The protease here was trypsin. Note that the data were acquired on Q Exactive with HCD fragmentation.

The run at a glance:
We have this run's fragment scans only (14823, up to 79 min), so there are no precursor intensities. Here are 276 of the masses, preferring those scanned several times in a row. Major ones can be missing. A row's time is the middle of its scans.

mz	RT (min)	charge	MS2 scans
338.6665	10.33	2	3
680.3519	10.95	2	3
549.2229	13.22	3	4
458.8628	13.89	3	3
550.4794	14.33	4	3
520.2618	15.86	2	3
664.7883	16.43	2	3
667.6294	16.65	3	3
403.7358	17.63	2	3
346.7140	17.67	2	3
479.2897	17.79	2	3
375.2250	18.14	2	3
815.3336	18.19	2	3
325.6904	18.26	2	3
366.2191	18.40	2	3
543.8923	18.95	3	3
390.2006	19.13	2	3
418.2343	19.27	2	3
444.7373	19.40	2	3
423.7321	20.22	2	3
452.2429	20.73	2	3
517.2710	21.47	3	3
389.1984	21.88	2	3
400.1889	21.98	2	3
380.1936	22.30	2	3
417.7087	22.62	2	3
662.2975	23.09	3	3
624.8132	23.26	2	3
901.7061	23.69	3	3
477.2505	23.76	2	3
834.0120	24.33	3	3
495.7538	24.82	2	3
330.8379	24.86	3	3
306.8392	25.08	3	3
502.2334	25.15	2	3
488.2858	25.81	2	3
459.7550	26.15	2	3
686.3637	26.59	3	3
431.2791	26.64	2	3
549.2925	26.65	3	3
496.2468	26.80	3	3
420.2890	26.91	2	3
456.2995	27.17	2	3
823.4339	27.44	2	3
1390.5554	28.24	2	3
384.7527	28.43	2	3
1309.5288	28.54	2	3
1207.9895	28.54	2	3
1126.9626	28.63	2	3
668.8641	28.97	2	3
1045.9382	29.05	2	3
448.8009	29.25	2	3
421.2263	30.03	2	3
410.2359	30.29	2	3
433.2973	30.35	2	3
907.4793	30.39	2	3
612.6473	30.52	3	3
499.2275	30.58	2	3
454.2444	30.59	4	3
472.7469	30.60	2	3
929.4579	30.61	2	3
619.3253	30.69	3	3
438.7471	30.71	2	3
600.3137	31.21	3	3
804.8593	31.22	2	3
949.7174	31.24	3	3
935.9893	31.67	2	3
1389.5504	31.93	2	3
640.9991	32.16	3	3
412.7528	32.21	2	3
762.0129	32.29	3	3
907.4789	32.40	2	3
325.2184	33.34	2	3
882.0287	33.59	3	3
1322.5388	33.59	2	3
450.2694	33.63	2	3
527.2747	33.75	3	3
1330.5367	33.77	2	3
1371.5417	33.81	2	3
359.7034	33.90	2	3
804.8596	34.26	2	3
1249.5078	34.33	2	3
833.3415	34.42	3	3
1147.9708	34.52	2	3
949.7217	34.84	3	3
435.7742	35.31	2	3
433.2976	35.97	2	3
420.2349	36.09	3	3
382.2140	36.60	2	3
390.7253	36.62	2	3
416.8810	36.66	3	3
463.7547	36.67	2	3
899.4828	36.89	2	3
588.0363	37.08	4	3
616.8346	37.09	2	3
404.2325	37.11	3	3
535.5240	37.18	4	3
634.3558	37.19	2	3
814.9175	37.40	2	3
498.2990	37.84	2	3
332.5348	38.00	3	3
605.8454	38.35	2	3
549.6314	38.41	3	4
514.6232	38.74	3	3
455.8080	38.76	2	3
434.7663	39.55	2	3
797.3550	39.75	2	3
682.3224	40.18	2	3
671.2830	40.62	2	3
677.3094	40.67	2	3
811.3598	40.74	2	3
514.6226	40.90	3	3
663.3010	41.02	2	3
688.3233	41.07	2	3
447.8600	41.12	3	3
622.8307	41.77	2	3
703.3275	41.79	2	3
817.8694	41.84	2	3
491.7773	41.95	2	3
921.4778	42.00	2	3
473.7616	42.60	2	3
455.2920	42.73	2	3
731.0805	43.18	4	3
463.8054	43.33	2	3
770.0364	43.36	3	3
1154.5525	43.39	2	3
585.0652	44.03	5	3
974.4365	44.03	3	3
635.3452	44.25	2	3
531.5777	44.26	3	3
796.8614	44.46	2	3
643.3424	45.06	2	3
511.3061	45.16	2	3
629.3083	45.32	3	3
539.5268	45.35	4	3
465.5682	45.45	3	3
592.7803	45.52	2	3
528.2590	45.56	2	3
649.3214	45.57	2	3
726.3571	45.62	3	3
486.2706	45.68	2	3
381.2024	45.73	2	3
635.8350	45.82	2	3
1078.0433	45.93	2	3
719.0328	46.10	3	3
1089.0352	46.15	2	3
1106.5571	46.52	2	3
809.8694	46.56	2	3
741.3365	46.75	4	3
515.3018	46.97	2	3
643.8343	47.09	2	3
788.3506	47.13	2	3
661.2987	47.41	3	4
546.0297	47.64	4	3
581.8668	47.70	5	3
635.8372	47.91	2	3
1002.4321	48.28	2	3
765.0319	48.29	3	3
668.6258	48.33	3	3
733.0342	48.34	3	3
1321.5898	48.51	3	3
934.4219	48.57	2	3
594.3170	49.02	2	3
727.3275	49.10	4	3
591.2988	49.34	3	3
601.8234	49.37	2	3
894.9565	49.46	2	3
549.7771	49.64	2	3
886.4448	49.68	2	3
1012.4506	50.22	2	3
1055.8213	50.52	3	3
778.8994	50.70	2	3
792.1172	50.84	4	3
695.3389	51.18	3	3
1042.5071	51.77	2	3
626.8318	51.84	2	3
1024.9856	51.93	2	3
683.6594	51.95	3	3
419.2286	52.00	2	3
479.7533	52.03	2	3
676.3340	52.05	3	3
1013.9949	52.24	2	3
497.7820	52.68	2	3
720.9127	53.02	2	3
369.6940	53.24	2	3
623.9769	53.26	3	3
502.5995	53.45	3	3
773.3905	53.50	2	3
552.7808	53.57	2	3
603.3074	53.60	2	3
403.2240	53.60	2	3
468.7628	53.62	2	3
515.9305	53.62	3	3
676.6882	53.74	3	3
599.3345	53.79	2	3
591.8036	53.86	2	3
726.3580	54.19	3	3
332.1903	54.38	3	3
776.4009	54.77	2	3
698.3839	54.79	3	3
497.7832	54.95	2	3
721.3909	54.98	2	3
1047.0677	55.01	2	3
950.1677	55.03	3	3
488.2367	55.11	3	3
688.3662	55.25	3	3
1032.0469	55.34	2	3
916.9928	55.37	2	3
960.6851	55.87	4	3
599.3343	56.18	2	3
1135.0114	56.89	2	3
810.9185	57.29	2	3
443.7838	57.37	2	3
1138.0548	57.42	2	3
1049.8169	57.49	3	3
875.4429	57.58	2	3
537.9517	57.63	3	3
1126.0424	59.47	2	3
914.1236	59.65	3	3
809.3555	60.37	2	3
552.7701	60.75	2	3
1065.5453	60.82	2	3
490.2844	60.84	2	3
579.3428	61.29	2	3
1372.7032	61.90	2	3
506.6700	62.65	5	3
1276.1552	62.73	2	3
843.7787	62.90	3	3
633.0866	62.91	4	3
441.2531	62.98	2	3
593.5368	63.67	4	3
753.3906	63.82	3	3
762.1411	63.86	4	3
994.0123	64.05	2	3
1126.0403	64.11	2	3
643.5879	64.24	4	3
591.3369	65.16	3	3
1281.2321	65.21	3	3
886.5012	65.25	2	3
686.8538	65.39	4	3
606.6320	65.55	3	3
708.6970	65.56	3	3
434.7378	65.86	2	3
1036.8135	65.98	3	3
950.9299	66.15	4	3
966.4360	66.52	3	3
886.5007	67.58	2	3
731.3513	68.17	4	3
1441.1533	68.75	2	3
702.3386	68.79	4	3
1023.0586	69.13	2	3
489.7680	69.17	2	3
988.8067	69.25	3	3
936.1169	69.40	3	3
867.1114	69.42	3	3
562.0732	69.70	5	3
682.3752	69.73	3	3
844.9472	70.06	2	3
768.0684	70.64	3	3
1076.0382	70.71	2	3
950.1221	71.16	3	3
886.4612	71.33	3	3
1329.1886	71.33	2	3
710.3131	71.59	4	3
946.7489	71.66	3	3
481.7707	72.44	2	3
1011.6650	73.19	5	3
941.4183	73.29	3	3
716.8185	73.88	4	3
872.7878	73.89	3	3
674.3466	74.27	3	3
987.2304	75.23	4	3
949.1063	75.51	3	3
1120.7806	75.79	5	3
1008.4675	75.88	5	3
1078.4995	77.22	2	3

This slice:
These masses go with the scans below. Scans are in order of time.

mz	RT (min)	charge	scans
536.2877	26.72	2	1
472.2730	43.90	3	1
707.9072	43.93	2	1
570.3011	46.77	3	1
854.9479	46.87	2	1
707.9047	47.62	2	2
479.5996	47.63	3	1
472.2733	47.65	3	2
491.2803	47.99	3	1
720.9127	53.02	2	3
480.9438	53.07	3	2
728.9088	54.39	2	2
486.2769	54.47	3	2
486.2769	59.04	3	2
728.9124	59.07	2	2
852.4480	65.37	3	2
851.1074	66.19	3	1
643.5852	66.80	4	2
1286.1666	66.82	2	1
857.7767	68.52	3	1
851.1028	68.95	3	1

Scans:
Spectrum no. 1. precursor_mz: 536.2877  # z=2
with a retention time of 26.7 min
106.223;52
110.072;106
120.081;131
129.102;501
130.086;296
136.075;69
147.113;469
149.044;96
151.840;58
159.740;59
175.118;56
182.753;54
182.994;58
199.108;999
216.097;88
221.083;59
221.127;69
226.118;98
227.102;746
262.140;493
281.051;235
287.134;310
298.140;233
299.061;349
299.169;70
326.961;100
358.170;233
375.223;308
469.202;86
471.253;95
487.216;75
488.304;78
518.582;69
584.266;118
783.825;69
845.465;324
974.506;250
ID: PEATNALIDK (prob. 99%)
Annotation: 129.102 y1-H2O | 130.086 y1-NH3 | 147.113 y1 | 199.108 a2 | 216.097 TN internal | 227.102 b2 | 262.140 y2 | 287.134 ATN internal | 298.140 b3 | 299.169 NAL internal | 358.170 ATNA internal | 375.223 y3 | 488.304 y4 | 584.266 b6 | 845.465 y8 | 974.506 y9

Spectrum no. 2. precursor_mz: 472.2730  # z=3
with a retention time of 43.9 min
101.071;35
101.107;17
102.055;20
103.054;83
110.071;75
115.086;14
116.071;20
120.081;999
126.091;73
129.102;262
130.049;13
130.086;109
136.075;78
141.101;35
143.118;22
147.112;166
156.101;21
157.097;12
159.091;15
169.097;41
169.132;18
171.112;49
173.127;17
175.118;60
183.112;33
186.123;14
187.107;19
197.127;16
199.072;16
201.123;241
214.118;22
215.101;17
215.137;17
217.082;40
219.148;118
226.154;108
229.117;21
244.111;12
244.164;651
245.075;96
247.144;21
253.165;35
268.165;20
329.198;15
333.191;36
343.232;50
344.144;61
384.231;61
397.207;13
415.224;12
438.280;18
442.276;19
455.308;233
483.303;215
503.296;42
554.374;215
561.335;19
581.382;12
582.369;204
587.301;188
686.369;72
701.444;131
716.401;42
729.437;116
ID: LRGGVVFVDEVPK (prob. 99%)
Annotation: 101.107 Imm-K | 102.055 Imm-E | 120.081 Imm-F | 129.102 y1-H2O | 130.086 y1-NH3 | 147.112 y1 | 157.097 GV internal | 169.132 VP-CO internal | 187.107 VD-CO internal | 197.127 VP internal | 201.123 EV-CO internal | 214.118 GGV internal | 215.101 VD internal | 217.082 DE-CO internal | 219.148 VF-CO internal | 226.154 y2-H2O | 229.117 EV internal | 244.164 y2 | 245.075 DE internal | 247.144 VF internal | 253.165 b2-NH3 | 343.232 y3 | 344.144 VDE internal | 384.231 b4 | 455.308 a5 | 483.303 b5 | 554.374 a6 | 582.369 b6 | 587.301 y5 | 686.369 y6 | 701.444 a7 | 729.437 b7

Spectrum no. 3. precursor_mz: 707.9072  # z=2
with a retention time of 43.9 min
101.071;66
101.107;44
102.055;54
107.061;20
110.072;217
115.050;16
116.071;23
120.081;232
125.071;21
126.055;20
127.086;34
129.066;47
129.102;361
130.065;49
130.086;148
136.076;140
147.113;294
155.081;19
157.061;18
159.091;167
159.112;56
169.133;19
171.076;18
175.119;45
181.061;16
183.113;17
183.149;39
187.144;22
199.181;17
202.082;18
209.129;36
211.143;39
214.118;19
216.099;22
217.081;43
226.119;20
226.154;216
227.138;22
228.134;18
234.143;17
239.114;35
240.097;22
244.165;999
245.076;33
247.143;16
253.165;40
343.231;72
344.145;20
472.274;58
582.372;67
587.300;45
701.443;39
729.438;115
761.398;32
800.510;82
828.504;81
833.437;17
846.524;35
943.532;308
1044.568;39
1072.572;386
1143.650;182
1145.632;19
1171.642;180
The same neutral mass as scan 2, in a different charge state and at about the same time. Recurring here: scan 2's b6, b7, y1, y2, y3 and y5.
ID: LRGGVVFVDEVPK (prob. 99%)
Annotation: 101.107 Imm-K | 102.055 Imm-E | 115.050 GG internal | 120.081 Imm-F | 129.102 y1-H2O | 130.086 y1-NH3 | 147.113 y1 | 214.118 GGV internal | 217.081 DE-CO internal | 226.154 y2-H2O | 227.138 y2-NH3 | 244.165 y2 | 245.076 DE internal | 247.143 VF internal | 253.165 b2-NH3 | 343.231 y3 | 344.145 VDE internal | 472.274 y4 | 582.372 b6 | 587.300 y5 | 701.443 a7 | 729.438 b7 | 800.510 a8 | 828.504 b8 | 833.437 y7 | 943.532 b9 | 1072.572 b10 | 1143.650 a11 | 1171.642 b11

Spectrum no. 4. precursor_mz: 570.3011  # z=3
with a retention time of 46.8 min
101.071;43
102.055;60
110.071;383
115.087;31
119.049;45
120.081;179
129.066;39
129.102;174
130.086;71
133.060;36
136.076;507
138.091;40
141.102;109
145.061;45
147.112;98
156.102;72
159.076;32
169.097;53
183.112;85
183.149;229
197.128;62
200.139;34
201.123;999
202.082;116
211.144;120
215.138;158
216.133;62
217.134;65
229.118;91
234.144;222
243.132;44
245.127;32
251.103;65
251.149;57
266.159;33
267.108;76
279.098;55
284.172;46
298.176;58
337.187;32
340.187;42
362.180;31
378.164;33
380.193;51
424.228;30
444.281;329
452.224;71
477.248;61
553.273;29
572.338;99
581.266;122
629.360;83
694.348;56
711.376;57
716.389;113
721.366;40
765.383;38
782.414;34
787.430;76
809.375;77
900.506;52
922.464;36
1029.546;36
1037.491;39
ID: DLSNLHEIASGGAPLSK (prob. 99%)
Annotation: 101.071 GA-CO internal | 102.055 Imm-E | 110.071 Imm-H | 129.066 GA internal | 129.102 y1-H2O | 130.086 y1-NH3 | 141.102 AP-CO internal | 145.061 SG internal | 147.112 y1 | 159.076 AS internal | 169.097 AP internal | 183.149 PL-CO internal | 201.123 a2 | 202.082 SN internal | 211.144 PL internal | 215.138 EI-CO internal | 216.133 y2-H2O | 229.118 b2 | 234.144 y2 | 243.132 EI internal | 251.149 LH internal | 267.108 HE internal | 298.176 PLS internal | 362.180 LHE-H2O internal | 380.193 LHE internal | 444.281 y4 | 452.224 SNLH internal | 572.338 y6 | 629.360 y7 | 716.389 y8 | 787.430 y9 | 809.375 b7 | 900.506 y10 | 922.464 b8 | 1029.546 y11

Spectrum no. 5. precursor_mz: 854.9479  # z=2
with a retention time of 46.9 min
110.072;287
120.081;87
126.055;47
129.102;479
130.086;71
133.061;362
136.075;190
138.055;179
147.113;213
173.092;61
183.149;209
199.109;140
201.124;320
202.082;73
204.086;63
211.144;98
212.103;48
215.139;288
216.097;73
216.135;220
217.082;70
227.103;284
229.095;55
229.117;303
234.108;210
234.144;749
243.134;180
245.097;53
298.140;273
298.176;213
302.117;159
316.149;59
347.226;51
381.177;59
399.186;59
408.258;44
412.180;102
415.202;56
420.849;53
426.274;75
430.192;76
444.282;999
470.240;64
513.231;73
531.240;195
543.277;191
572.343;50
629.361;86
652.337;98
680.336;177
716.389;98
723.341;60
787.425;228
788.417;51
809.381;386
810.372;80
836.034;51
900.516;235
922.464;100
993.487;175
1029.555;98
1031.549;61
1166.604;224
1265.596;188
Same neutral mass as scan 4, in a different charge state and at about the same time. Recurring here: scan 4's y2, y4, y6, y7, y8, y9, y10 and y11.
ID: DLSNLHEIASGGAPLSK (prob. 99%)
Annotation: 110.072 Imm-H | 129.102 y1-H2O | 130.086 y1-NH3 | 147.113 y1 | 183.149 PL-CO internal | 201.124 a2 | 202.082 SN internal | 211.144 PL internal | 215.139 EI-CO internal | 216.097 ASG internal | 216.135 y2-H2O | 229.117 b2 | 234.144 y2 | 243.134 EI internal | 298.140 b3-H2O | 298.176 PLS internal | 316.149 b3 | 347.226 y3 | 412.180 b4-H2O | 426.274 y4-H2O | 430.192 b4 | 444.282 y4 | 543.277 b5 | 572.343 y6 | 629.361 y7 | 652.337 a6 | 680.336 b6 | 716.389 y8 | 787.425 y9 | 788.417 y16-H2O^2 | 809.381 b7 | 900.516 y10 | 922.464 b8 | 993.487 b9 | 1029.555 y11 | 1166.604 y12 | 1265.596 b13

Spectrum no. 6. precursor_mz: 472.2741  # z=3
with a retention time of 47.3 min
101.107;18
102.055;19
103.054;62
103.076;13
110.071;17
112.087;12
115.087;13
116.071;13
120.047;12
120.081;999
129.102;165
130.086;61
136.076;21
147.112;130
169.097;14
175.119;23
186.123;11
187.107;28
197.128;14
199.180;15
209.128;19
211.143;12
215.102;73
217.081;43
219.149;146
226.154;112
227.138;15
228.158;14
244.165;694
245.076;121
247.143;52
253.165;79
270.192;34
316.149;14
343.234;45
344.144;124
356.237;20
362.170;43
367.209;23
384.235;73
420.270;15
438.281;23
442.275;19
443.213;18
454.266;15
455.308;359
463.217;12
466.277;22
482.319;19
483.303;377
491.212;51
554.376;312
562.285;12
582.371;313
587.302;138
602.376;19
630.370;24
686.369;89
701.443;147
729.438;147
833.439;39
Same neutral mass as scan 3, at another charge, but 3 min later. Shared peaks include that scan's b6, b7, y1, y2, y3, y5 and y7.
ID: LRGGVVFVDEVPK (prob. 99%)
Annotation: 101.107 Imm-K | 102.055 Imm-E | 112.087 Imm-R-NH3 | 120.081 Imm-F | 129.102 y1-H2O | 130.086 y1-NH3 | 147.112 y1 | 187.107 VD-CO internal | 197.128 VP internal | 215.102 VD internal | 217.081 DE-CO internal | 219.149 VF-CO internal | 226.154 y2-H2O | 227.138 y2-NH3 | 244.165 y2 | 245.076 DE internal | 247.143 VF internal | 253.165 b2-NH3 | 270.192 b2 | 343.234 y3 | 344.144 VDE internal | 356.237 a4 | 362.170 FVD internal | 367.209 b4-NH3 | 384.235 b4 | 443.213 VDEV internal | 454.266 y4-H2O | 455.308 a5 | 483.303 b5 | 491.212 FVDE internal | 554.376 a6 | 582.371 b6 | 587.302 y5 | 686.369 y6 | 701.443 a7 | 729.438 b7 | 833.439 y7

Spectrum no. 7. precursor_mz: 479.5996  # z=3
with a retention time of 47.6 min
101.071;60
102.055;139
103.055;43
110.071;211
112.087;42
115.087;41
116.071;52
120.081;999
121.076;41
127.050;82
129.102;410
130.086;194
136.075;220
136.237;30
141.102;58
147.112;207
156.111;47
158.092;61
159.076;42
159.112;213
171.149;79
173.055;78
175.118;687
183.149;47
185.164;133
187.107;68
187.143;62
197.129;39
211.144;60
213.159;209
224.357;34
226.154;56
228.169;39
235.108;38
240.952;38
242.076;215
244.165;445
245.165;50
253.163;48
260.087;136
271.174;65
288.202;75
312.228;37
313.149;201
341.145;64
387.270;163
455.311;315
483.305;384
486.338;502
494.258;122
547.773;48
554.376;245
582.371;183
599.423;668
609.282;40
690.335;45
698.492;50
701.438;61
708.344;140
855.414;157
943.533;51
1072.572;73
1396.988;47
Relative to scan 6, this peptide measures about 21.98 Da heavier. The peaks in common include that scan's b5, b6, y1 and y2. Shifted by that mass: that scan's y5 to 609.282, y6 to 708.344, y7 to 855.414.
ID: LRGGVVFVDEVPK with a sodium ion in place of a proton (+21.982 Da) (unlocalised) (prob. 90%)
Annotation: 112.087 Imm-R-NH3 | 120.081 Imm-F | 129.102 y1-H2O | 130.086 y1-NH3 | 147.112 y1 | 226.154 y2-H2O | 244.165 y2 | 253.163 b2-NH3 | 455.311 a5 | 483.305 b5 | 494.258 y4 | 554.376 a6 | 582.371 b6 | 609.282 y5 | 690.335 y6-H2O | 708.344 y6 | 855.414 y7 | 943.533 b9

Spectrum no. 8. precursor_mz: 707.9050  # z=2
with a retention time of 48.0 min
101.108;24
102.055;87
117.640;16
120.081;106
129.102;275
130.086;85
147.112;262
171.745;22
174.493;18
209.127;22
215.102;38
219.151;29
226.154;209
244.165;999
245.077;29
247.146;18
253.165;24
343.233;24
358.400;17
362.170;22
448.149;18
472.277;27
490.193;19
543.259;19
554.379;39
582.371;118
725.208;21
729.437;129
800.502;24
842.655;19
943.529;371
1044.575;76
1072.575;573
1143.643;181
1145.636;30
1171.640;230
The same neutral mass as scan 2, in a different charge state, but 4 min later. Recurring here: that scan's b6, b7, y1, y2 and y3.
ID: LRGGVVFVDEVPK (prob. 99%)
Annotation: 101.108 Imm-K | 102.055 Imm-E | 120.081 Imm-F | 129.102 y1-H2O | 130.086 y1-NH3 | 147.112 y1 | 215.102 VD internal | 226.154 y2-H2O | 244.165 y2 | 245.077 DE internal | 253.165 b2-NH3 | 343.233 y3 | 362.170 FVD internal | 472.277 y4 | 554.379 a6 | 582.371 b6 | 729.437 b7 | 943.529 b9 | 1044.575 a10 | 1072.575 b10 | 1143.643 a11 | 1171.640 b11

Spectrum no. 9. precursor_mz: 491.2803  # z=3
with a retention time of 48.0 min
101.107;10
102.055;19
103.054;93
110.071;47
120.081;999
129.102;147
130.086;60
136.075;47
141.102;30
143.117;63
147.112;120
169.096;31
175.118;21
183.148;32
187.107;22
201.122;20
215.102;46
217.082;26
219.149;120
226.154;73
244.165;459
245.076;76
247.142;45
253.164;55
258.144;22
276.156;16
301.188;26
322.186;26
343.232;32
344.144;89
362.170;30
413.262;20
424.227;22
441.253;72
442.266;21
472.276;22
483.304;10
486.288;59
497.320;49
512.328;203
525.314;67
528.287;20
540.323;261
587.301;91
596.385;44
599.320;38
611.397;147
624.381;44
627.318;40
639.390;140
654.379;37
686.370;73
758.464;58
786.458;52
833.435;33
Compared with scan 6, the neutral mass is about 57.02 Da heavier. The peaks in common include scan 6's y1, y2, y3, y5, y6 and y7. Shifted by that mass: scan 6's b4 to 441.253, b5 to 540.323, b6 to 639.390, b7 to 786.458.
ID: (cam)-LRGGVVFVDEVPK (prob. 65%)
Annotation: 101.107 Imm-K | 102.055 Imm-E | 120.081 Imm-F | 129.102 y1-H2O | 130.086 y1-NH3 | 143.117 a1 | 147.112 y1 | 187.107 VD-CO internal | 215.102 VD internal | 217.082 DE-CO internal | 219.149 VF-CO internal | 226.154 y2-H2O | 244.165 y2 | 245.076 DE internal | 247.142 VF internal | 343.232 y3 | 344.144 VDE internal | 362.170 FVD internal | 413.262 a4 | 424.227 b4-NH3 | 441.253 b4 | 472.276 y4 | 512.328 a5 | 540.323 b5 | 587.301 y5 | 611.397 a6 | 639.390 b6 | 686.370 y6 | 758.464 a7 | 786.458 b7 | 833.435 y7

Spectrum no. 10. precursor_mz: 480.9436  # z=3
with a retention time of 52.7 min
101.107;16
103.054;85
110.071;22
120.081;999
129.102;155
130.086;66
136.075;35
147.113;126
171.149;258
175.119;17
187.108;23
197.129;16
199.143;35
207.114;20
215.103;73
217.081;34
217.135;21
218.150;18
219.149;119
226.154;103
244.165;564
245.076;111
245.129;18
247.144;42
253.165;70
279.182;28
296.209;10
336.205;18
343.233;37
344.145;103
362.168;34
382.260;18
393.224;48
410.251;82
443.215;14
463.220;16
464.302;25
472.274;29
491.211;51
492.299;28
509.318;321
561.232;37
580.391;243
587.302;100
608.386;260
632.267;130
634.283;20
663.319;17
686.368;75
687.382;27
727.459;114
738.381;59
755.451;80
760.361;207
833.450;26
Relative to scan 6, the neutral mass is about 26.01 Da heavier. Recurring here: that scan's y1, y2, y3, y5 and y6. Shifted by that mass: that scan's b4 to 410.251, b5 to 509.318, b6 to 608.386, b7 to 755.451.
ID: (+26)-LRGGVVFVDEVPK (prob. 90%)
Annotation: 101.107 Imm-K | 120.081 Imm-F | 129.102 y1-H2O | 130.086 y1-NH3 | 147.113 y1 | 171.149 VV-CO internal | 187.108 VD-CO internal | 197.129 VP internal | 199.143 VV internal | 215.103 VD internal | 217.081 DE-CO internal | 219.149 VF-CO internal | 226.154 y2-H2O | 244.165 y2 | 245.076 DE internal | 247.144 VF internal | 279.182 b2-NH3 | 296.209 b2 | 336.205 b3-NH3 | 343.233 y3 | 344.145 VDE internal | 362.168 FVD internal | 393.224 b4-NH3 | 410.251 b4 | 443.215 VDEV internal | 472.274 y4 | 491.211 FVDE internal | 509.318 b5 | 580.391 a6 | 587.302 y5 | 608.386 b6 | 686.368 y6 | 727.459 a7 | 755.451 b7

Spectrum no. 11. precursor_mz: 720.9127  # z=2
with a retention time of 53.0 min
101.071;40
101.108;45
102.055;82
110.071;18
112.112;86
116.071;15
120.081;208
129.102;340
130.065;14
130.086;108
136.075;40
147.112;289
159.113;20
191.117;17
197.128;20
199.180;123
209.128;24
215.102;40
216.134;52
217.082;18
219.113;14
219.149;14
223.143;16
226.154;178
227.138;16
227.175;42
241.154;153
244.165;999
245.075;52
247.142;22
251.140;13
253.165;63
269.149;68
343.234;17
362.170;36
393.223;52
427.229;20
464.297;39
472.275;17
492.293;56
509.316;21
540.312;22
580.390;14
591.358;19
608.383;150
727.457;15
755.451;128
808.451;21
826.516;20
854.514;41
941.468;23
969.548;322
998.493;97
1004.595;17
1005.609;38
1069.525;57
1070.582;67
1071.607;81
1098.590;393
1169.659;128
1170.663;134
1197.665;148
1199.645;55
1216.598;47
Same neutral mass as scan 10, in a different charge state and at about the same time. The peaks in common include scan 10's b5, b6, b7, y1, y2, y3 and y4.
ID: (+26)-LRGGVVFVDEVPK (prob. 65%)
Annotation: 101.108 Imm-K | 102.055 Imm-E | 112.112 a1 | 120.081 Imm-F | 129.102 y1-H2O | 130.086 y1-NH3 | 147.112 y1 | 197.128 VP internal | 215.102 VD internal | 217.082 DE-CO internal | 219.149 VF-CO internal | 226.154 y2-H2O | 227.138 y2-NH3 | 244.165 y2 | 245.075 DE internal | 247.142 VF internal | 343.234 y3 | 362.170 FVD internal | 393.223 b4-NH3 | 472.275 y4 | 492.293 b5-NH3 | 509.316 b5 | 580.390 a6 | 591.358 b6-NH3 | 608.383 b6 | 727.457 a7 | 755.451 b7 | 854.514 b8 | 969.548 b9 | 1070.582 y10-H2O | 1098.590 b10 | 1169.659 a11 | 1170.663 a11 isotope | 1197.665 b11

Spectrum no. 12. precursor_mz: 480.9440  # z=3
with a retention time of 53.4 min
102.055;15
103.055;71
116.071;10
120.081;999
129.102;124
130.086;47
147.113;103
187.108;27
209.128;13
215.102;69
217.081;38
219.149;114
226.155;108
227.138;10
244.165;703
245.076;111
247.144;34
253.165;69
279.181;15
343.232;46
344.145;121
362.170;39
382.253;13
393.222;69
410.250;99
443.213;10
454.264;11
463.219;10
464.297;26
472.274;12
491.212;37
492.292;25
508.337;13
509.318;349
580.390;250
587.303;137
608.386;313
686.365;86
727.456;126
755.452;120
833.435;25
Same precursor as scan 10. Shared peaks include that scan's b6, b7, y1, y2, y3, y4, y5 and y6.
ID: (+26)-LRGGVVFVDEVPK (prob. 85%)
Annotation: 102.055 Imm-E | 120.081 Imm-F | 129.102 y1-H2O | 130.086 y1-NH3 | 147.113 y1 | 187.108 VD-CO internal | 215.102 VD internal | 217.081 DE-CO internal | 219.149 VF-CO internal | 226.155 y2-H2O | 227.138 y2-NH3 | 244.165 y2 | 245.076 DE internal | 247.144 VF internal | 279.181 b2-NH3 | 343.232 y3 | 344.145 VDE internal | 362.170 FVD internal | 382.253 a4 | 393.222 b4-NH3 | 410.250 b4 | 443.213 VDEV internal | 454.264 y4-H2O | 472.274 y4 | 491.212 FVDE internal | 492.292 b5-NH3 | 509.318 b5 | 580.390 a6 | 587.303 y5 | 608.386 b6 | 686.365 y6 | 727.456 a7 | 755.452 b7 | 833.435 y7

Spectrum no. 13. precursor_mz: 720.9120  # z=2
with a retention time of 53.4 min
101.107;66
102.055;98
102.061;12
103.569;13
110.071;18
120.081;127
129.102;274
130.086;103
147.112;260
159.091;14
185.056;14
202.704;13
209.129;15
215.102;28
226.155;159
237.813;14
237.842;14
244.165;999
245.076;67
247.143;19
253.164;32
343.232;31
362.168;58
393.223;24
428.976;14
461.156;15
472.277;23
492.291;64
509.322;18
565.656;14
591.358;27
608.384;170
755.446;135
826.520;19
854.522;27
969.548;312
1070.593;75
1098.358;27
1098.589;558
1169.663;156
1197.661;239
Same neutral mass as scan 10, at another charge. Recurring here: scan 10's b5, b6, b7, y1, y2, y3 and y4.
ID: (+26)-LRGGVVFVDEVPK (prob. 75%)
Annotation: 101.107 Imm-K | 102.055 Imm-E | 120.081 Imm-F | 129.102 y1-H2O | 130.086 y1-NH3 | 147.112 y1 | 215.102 VD internal | 226.155 y2-H2O | 244.165 y2 | 245.076 DE internal | 247.143 VF internal | 343.232 y3 | 362.168 FVD internal | 393.223 b4-NH3 | 472.277 y4 | 492.291 b5-NH3 | 509.322 b5 | 591.358 b6-NH3 | 608.384 b6 | 755.446 b7 | 854.522 b8 | 969.548 b9 | 1070.593 y10-H2O | 1098.589 b10 | 1169.663 a11 | 1197.661 b11

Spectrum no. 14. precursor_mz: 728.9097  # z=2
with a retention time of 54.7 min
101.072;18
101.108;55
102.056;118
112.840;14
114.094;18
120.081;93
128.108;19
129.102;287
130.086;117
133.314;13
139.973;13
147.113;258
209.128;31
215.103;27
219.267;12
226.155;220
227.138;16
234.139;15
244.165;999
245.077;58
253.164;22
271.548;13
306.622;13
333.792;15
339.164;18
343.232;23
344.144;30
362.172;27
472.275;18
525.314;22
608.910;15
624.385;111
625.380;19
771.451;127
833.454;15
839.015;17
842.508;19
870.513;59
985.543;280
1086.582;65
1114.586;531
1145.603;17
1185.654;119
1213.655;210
Compared with scan 6, this peptide measures about 42.00 Da heavier. The peaks in common include scan 6's y1, y2 and y3. Shifted by that mass: scan 6's b5 to 525.314, b6 to 624.385, b7 to 771.451.
ID: (ac)-LRGGVVFVDEVPK (prob. 80%)
Annotation: 101.108 Imm-K | 102.056 Imm-E | 120.081 Imm-F | 128.108 a1 | 129.102 y1-H2O | 130.086 y1-NH3 | 147.113 y1 | 215.103 VD internal | 226.155 y2-H2O | 227.138 y2-NH3 | 244.165 y2 | 245.077 DE internal | 343.232 y3 | 344.144 VDE internal | 362.172 FVD internal | 472.275 y4 | 525.314 b5 | 624.385 b6 | 771.451 b7 | 870.513 b8 | 985.543 b9 | 1114.586 b10 | 1185.654 a11 | 1213.655 b11

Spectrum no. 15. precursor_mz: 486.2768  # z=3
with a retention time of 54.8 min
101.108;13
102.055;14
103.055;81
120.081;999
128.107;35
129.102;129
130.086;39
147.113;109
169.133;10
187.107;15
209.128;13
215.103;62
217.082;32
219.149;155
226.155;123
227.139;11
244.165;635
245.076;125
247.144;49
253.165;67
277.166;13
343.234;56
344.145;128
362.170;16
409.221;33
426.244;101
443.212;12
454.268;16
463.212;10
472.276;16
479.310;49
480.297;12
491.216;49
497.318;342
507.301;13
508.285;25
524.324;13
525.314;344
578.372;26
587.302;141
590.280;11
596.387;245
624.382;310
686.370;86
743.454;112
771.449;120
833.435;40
Relative to scan 6, this peptide measures about 42.01 Da heavier. Shared peaks include scan 6's y1, y2, y3, y5, y6 and y7. Moved by the same mass: scan 6's b4 to 426.244, b5 to 525.314, b6 to 624.382, b7 to 771.449.
ID: (ac)-LRGGVVFVDEVPK (prob. 80%)
Annotation: 101.108 Imm-K | 102.055 Imm-E | 120.081 Imm-F | 128.107 a1 | 129.102 y1-H2O | 130.086 y1-NH3 | 147.113 y1 | 187.107 VD-CO internal | 215.103 VD internal | 217.082 DE-CO internal | 219.149 VF-CO internal | 226.155 y2-H2O | 227.139 y2-NH3 | 244.165 y2 | 245.076 DE internal | 247.144 VF internal | 343.234 y3 | 344.145 VDE internal | 362.170 FVD internal | 409.221 b4-NH3 | 426.244 b4 | 443.212 VDEV internal | 454.268 y4-H2O | 472.276 y4 | 491.216 FVDE internal | 497.318 a5 | 507.301 b5-H2O | 508.285 b5-NH3 | 525.314 b5 | 587.302 y5 | 596.387 a6 | 624.382 b6 | 686.370 y6 | 743.454 a7 | 771.449 b7 | 833.435 y7

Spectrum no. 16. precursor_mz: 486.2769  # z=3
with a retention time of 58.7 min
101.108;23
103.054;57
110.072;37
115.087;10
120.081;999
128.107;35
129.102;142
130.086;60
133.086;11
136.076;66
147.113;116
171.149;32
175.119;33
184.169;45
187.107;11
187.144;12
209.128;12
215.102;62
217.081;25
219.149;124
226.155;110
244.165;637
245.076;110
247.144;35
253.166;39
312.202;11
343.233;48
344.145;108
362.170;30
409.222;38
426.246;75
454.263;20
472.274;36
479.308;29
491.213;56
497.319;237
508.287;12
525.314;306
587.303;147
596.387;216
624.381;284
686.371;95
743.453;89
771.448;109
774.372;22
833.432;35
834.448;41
Compared with scan 6, this peptide measures about 42.01 Da heavier. Recurring here: scan 6's y1, y2, y3, y5, y6 and y7. Moved by the same mass: that scan's b2 to 312.202, b4 to 426.246, b5 to 525.314, b6 to 624.381, b7 to 771.448.
ID: (ac)-LRGGVVFVDEVPK (prob. 85%)
Annotation: 101.108 Imm-K | 120.081 Imm-F | 128.107 a1 | 129.102 y1-H2O | 130.086 y1-NH3 | 147.113 y1 | 187.107 VD-CO internal | 215.102 VD internal | 217.081 DE-CO internal | 219.149 VF-CO internal | 226.155 y2-H2O | 244.165 y2 | 245.076 DE internal | 247.144 VF internal | 312.202 b2 | 343.233 y3 | 344.145 VDE internal | 362.170 FVD internal | 409.222 b4-NH3 | 426.246 b4 | 454.263 y4-H2O | 472.274 y4 | 491.213 FVDE internal | 497.319 a5 | 508.287 b5-NH3 | 525.314 b5 | 587.303 y5 | 596.387 a6 | 624.381 b6 | 686.371 y6 | 743.453 a7 | 771.448 b7 | 833.432 y7

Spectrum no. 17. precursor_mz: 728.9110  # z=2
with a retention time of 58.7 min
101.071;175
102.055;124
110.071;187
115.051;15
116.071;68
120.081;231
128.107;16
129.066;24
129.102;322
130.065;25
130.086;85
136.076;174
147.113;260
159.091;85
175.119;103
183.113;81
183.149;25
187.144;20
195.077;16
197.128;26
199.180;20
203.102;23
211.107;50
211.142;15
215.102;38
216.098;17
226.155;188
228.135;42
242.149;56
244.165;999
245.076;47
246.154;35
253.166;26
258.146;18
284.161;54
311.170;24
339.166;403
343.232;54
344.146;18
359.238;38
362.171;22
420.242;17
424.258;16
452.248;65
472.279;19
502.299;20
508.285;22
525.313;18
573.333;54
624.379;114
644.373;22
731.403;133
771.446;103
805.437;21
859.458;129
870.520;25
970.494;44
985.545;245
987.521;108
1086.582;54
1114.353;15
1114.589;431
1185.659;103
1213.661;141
ID: (ac)-LRGGVVFVDEVPK (prob. 45%)
Annotation: 102.055 Imm-E | 115.051 GG internal | 120.081 Imm-F | 128.107 a1 | 129.102 y1-H2O | 130.086 y1-NH3 | 147.113 y1 | 197.128 VP internal | 215.102 VD internal | 226.155 y2-H2O | 244.165 y2 | 245.076 DE internal | 343.232 y3 | 344.146 VDE internal | 362.171 FVD internal | 472.279 y4 | 508.285 b5-NH3 | 525.313 b5 | 624.379 b6 | 771.446 b7 | 870.520 b8 | 985.545 b9 | 1114.589 b10 | 1185.659 a11 | 1213.661 b11

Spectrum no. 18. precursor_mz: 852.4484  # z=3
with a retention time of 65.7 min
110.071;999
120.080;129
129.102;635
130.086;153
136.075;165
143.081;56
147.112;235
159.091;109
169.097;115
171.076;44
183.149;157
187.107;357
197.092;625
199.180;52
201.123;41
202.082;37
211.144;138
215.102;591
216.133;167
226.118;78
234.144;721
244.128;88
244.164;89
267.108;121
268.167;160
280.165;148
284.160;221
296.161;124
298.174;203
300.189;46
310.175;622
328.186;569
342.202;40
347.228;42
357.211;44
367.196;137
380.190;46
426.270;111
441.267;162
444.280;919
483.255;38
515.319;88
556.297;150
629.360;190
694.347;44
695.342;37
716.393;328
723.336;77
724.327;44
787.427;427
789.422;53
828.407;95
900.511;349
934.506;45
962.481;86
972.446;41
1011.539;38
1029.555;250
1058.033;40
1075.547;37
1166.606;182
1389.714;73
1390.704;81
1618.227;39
Relative to scan 4, the neutral mass is about 846.44 Da heavier. Shared peaks include that scan's y1, y2, y4, y7, y8, y9, y10 and y11.
ID: (+26)-STLIDKYDLSNLHEIASGGAPLSK (prob. 90%)
Annotation: 110.071 Imm-H | 129.102 y1-H2O | 130.086 y1-NH3 | 136.075 Imm-Y | 147.112 y1 | 169.097 AP internal | 183.149 PL-CO internal | 187.107 a2 | 197.092 b2-H2O | 201.123 LS internal | 202.082 SN internal | 211.144 PL internal | 215.102 b2 | 216.133 y2-H2O | 226.118 GAP internal | 234.144 y2 | 244.128 DK internal | 267.108 HE internal | 280.165 PLS-H2O internal | 298.174 PLS internal | 300.189 a3 | 310.175 b3-H2O | 328.186 b3 | 342.202 LID internal | 347.228 y3 | 357.211 IDK internal | 380.190 LHE internal | 426.270 y4-H2O | 441.267 b4 | 444.280 y4 | 515.319 y5 | 556.297 b5 | 629.360 y7 | 716.393 y8 | 787.427 y9 | 828.407 b14^2 | 900.511 y10 | 962.481 b8 | 1011.539 y11-H2O | 1029.555 y11 | 1058.033 y20^2 | 1166.606 y12 | 1389.714 b12

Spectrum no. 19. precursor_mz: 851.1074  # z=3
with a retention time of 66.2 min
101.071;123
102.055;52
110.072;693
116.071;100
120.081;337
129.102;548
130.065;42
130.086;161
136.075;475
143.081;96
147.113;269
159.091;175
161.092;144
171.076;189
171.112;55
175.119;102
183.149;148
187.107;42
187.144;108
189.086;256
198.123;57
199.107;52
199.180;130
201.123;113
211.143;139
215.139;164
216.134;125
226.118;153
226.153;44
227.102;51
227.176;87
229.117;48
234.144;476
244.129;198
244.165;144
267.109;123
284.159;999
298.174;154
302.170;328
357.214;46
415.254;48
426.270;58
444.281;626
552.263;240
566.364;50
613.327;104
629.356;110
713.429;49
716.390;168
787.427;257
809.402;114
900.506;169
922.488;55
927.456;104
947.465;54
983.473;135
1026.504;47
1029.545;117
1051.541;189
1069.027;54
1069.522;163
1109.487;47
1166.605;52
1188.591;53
Compared with scan 18, the neutral mass is about 4.02 Da lighter. The peaks in common include scan 18's y1, y2, y4, y7, y8, y9 and y10.
ID: STLIDKYDLSNLHEIASGGAPLSK and a sodium ion in place of a proton (+21.982 Da), position not fixed by the fragments (prob. 90%)
Annotation: 110.072 Imm-H | 129.102 y1-H2O | 130.086 y1-NH3 | 136.075 Imm-Y | 147.113 y1 | 161.092 a2 | 171.076 b2-H2O | 183.149 PL-CO internal | 187.144 TL-CO internal | 189.086 b2 | 199.180 LI-CO internal | 201.123 LS internal | 211.143 PL internal | 215.139 TL internal | 216.134 y2-H2O | 226.118 GAP internal | 227.176 LI internal | 229.117 ID internal | 234.144 y2 | 244.129 DK internal | 284.159 b3-H2O | 298.174 PLS internal | 302.170 b3 | 357.214 IDK internal | 415.254 b4 | 426.270 y4-H2O | 444.281 y4 | 629.356 y7 | 716.390 y8 | 787.427 y9 | 900.506 y10 | 947.465 y18^2 | 1051.541 y11 | 1069.027 y20^2 | 1188.591 y12

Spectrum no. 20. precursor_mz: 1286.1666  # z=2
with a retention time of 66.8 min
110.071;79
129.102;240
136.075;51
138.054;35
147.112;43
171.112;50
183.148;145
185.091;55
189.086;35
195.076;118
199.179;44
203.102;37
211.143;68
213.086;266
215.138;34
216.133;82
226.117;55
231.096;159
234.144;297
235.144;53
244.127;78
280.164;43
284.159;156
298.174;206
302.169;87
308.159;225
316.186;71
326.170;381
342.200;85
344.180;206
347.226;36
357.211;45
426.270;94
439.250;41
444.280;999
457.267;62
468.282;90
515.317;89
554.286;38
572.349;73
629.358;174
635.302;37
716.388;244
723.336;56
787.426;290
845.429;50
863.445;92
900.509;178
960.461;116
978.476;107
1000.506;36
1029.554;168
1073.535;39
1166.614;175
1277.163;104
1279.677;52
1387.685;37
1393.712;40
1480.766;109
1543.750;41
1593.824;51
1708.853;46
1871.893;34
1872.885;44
Compared with scan 18, the neutral mass is about 16.00 Da heavier. Recurring here: that scan's y4, y5, y7, y8, y9, y10, y11 and y12. Moved by the same mass: that scan's b2 to 231.096, b3 to 344.180, b4 to 457.267, b8 to 978.476.
ID: (ac)-STLIDKYDLSNLHEIASGGAPLSK (prob. 90%)
Annotation: 110.071 Imm-H | 129.102 y1-H2O | 136.075 Imm-Y | 147.112 y1 | 183.148 PL-CO internal | 203.102 a2 | 211.143 PL internal | 213.086 b2-H2O | 215.138 TL internal | 216.133 y2-H2O | 226.117 GAP internal | 231.096 b2 | 234.144 y2 | 244.127 DK internal | 280.164 PLS-H2O internal | 298.174 PLS internal | 316.186 a3 | 326.170 b3-H2O | 342.200 LID internal | 344.180 b3 | 347.226 y3 | 357.211 IDK internal | 426.270 y4-H2O | 439.250 b4-H2O | 444.280 y4 | 457.267 b4 | 515.317 y5 | 554.286 b5-H2O | 629.358 y7 | 716.388 y8 | 787.426 y9 | 845.429 b7-H2O | 863.445 b7 | 900.509 y10 | 960.461 b8-H2O | 978.476 b8 | 1000.506 b18^2 | 1029.554 y11 | 1073.535 b9-H2O | 1166.614 y12 | 1277.163 precursor-H2O^2 | 1480.766 y15

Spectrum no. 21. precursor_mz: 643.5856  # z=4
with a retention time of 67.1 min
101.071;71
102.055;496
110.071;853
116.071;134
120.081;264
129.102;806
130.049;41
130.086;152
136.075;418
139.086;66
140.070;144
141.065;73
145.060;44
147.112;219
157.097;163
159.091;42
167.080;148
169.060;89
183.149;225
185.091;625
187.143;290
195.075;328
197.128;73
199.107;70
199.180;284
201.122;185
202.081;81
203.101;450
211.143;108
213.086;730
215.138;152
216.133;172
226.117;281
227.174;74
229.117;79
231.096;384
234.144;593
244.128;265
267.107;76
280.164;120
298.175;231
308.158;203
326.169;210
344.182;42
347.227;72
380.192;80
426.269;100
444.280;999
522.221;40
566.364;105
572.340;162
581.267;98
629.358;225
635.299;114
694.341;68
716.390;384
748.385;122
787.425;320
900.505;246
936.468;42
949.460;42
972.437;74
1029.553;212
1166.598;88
The same neutral mass as scan 20, in a different charge state and at about the same time. Shared peaks include scan 20's y2, y3, y4, y7, y8, y9, y10 and y11.
ID: (ac)-STLIDKYDLSNLHEIASGGAPLSK (prob. 90%)
Annotation: 102.055 a1 | 110.071 Imm-H | 129.102 y1-H2O | 130.049 b1 | 130.086 y1-NH3 | 136.075 Imm-Y | 145.060 SG internal | 147.112 y1 | 183.149 PL-CO internal | 187.143 TL-CO internal | 197.128 TL-H2O internal | 199.180 LI-CO internal | 201.122 LS internal | 202.081 SN internal | 203.101 a2 | 211.143 PL internal | 213.086 b2-H2O | 215.138 TL internal | 216.133 y2-H2O | 226.117 GAP internal | 227.174 LI internal | 229.117 ID internal | 231.096 b2 | 234.144 y2 | 244.128 DK internal | 267.107 HE internal | 280.164 PLS-H2O internal | 298.175 PLS internal | 326.169 b3-H2O | 344.182 b3 | 347.227 y3 | 380.192 LHE internal | 426.269 y4-H2O | 444.280 y4 | 572.340 y6 | 629.358 y7 | 716.390 y8 | 787.425 y9 | 900.505 y10 | 936.468 y18^2 | 1029.553 y11

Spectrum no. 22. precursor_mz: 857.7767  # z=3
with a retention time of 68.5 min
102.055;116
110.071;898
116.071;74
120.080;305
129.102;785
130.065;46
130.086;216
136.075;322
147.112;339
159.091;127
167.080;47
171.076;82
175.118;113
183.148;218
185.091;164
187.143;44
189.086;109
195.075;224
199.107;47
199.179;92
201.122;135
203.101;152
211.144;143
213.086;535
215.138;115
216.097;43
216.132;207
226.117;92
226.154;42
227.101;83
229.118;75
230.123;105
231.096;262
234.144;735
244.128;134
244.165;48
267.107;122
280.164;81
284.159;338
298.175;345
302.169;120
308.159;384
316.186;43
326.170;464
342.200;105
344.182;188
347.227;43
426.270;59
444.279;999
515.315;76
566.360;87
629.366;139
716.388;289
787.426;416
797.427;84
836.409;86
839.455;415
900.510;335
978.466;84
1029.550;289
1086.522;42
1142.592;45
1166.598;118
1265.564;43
The same neutral mass as scan 21, at another charge. Shared peaks include scan 21's y1, y2, y3, y4, y8, y9, y10 and y11.
ID: (ac)-STLIDKYDLSNLHEIASGGAPLSK (prob. 90%)
Annotation: 102.055 a1 | 110.071 Imm-H | 129.102 y1-H2O | 130.086 y1-NH3 | 136.075 Imm-Y | 147.112 y1 | 183.148 PL-CO internal | 187.143 TL-CO internal | 201.122 LS internal | 203.101 a2 | 211.144 PL internal | 213.086 b2-H2O | 215.138 TL internal | 216.097 ASG internal | 216.132 y2-H2O | 226.117 GAP internal | 229.118 ID internal | 231.096 b2 | 234.144 y2 | 244.128 DK internal | 267.107 HE internal | 280.164 PLS-H2O internal | 298.175 PLS internal | 316.186 a3 | 326.170 b3-H2O | 342.200 LID internal | 344.182 b3 | 347.227 y3 | 426.270 y4-H2O | 444.279 y4 | 515.315 y5 | 716.388 y8 | 787.426 y9 | 797.427 y16^2 | 836.409 b14^2 | 900.510 y10 | 978.466 b8 | 1029.550 y11 | 1166.598 y12

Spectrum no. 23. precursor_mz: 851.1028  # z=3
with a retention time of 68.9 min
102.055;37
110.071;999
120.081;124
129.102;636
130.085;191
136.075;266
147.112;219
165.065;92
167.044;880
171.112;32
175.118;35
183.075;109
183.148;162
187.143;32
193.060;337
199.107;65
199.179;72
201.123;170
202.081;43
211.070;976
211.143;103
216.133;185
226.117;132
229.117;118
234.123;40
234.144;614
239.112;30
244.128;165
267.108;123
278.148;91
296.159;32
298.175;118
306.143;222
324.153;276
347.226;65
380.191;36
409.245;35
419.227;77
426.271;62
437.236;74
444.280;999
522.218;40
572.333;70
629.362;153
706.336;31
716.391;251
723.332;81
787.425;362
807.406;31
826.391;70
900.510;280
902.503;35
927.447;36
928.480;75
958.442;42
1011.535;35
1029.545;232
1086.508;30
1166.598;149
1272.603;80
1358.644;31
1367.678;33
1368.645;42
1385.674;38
ID: unassigned

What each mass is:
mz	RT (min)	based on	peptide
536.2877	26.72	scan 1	PEATNALIDK
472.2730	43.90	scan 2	LRGGVVFVDEVPK
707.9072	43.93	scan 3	LRGGVVFVDEVPK
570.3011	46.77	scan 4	DLSNLHEIASGGAPLSK
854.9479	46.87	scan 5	DLSNLHEIASGGAPLSK
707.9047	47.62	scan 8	LRGGVVFVDEVPK
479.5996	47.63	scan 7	LRGGVVFVDEVPK and a sodium ion in place of a proton (+21.982 Da), position not fixed by the fragments
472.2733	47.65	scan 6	LRGGVVFVDEVPK
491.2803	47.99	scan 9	(cam)-LRGGVVFVDEVPK (uncertain)
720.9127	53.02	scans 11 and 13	(+26)-LRGGVVFVDEVPK (uncertain)
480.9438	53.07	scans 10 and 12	(+26)-LRGGVVFVDEVPK
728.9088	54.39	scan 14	(ac)-LRGGVVFVDEVPK (uncertain)
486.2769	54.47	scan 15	(ac)-LRGGVVFVDEVPK (uncertain)
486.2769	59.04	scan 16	(ac)-LRGGVVFVDEVPK
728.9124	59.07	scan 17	(ac)-LRGGVVFVDEVPK (only a guess)
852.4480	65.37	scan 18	(+26)-STLIDKYDLSNLHEIASGGAPLSK
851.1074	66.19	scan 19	STLIDKYDLSNLHEIASGGAPLSK plus a sodium ion in place of a proton (+21.982 Da), site not determined
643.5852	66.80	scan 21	(ac)-STLIDKYDLSNLHEIASGGAPLSK
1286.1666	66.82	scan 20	(ac)-STLIDKYDLSNLHEIASGGAPLSK
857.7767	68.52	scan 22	(ac)-STLIDKYDLSNLHEIASGGAPLSK
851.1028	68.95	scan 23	no label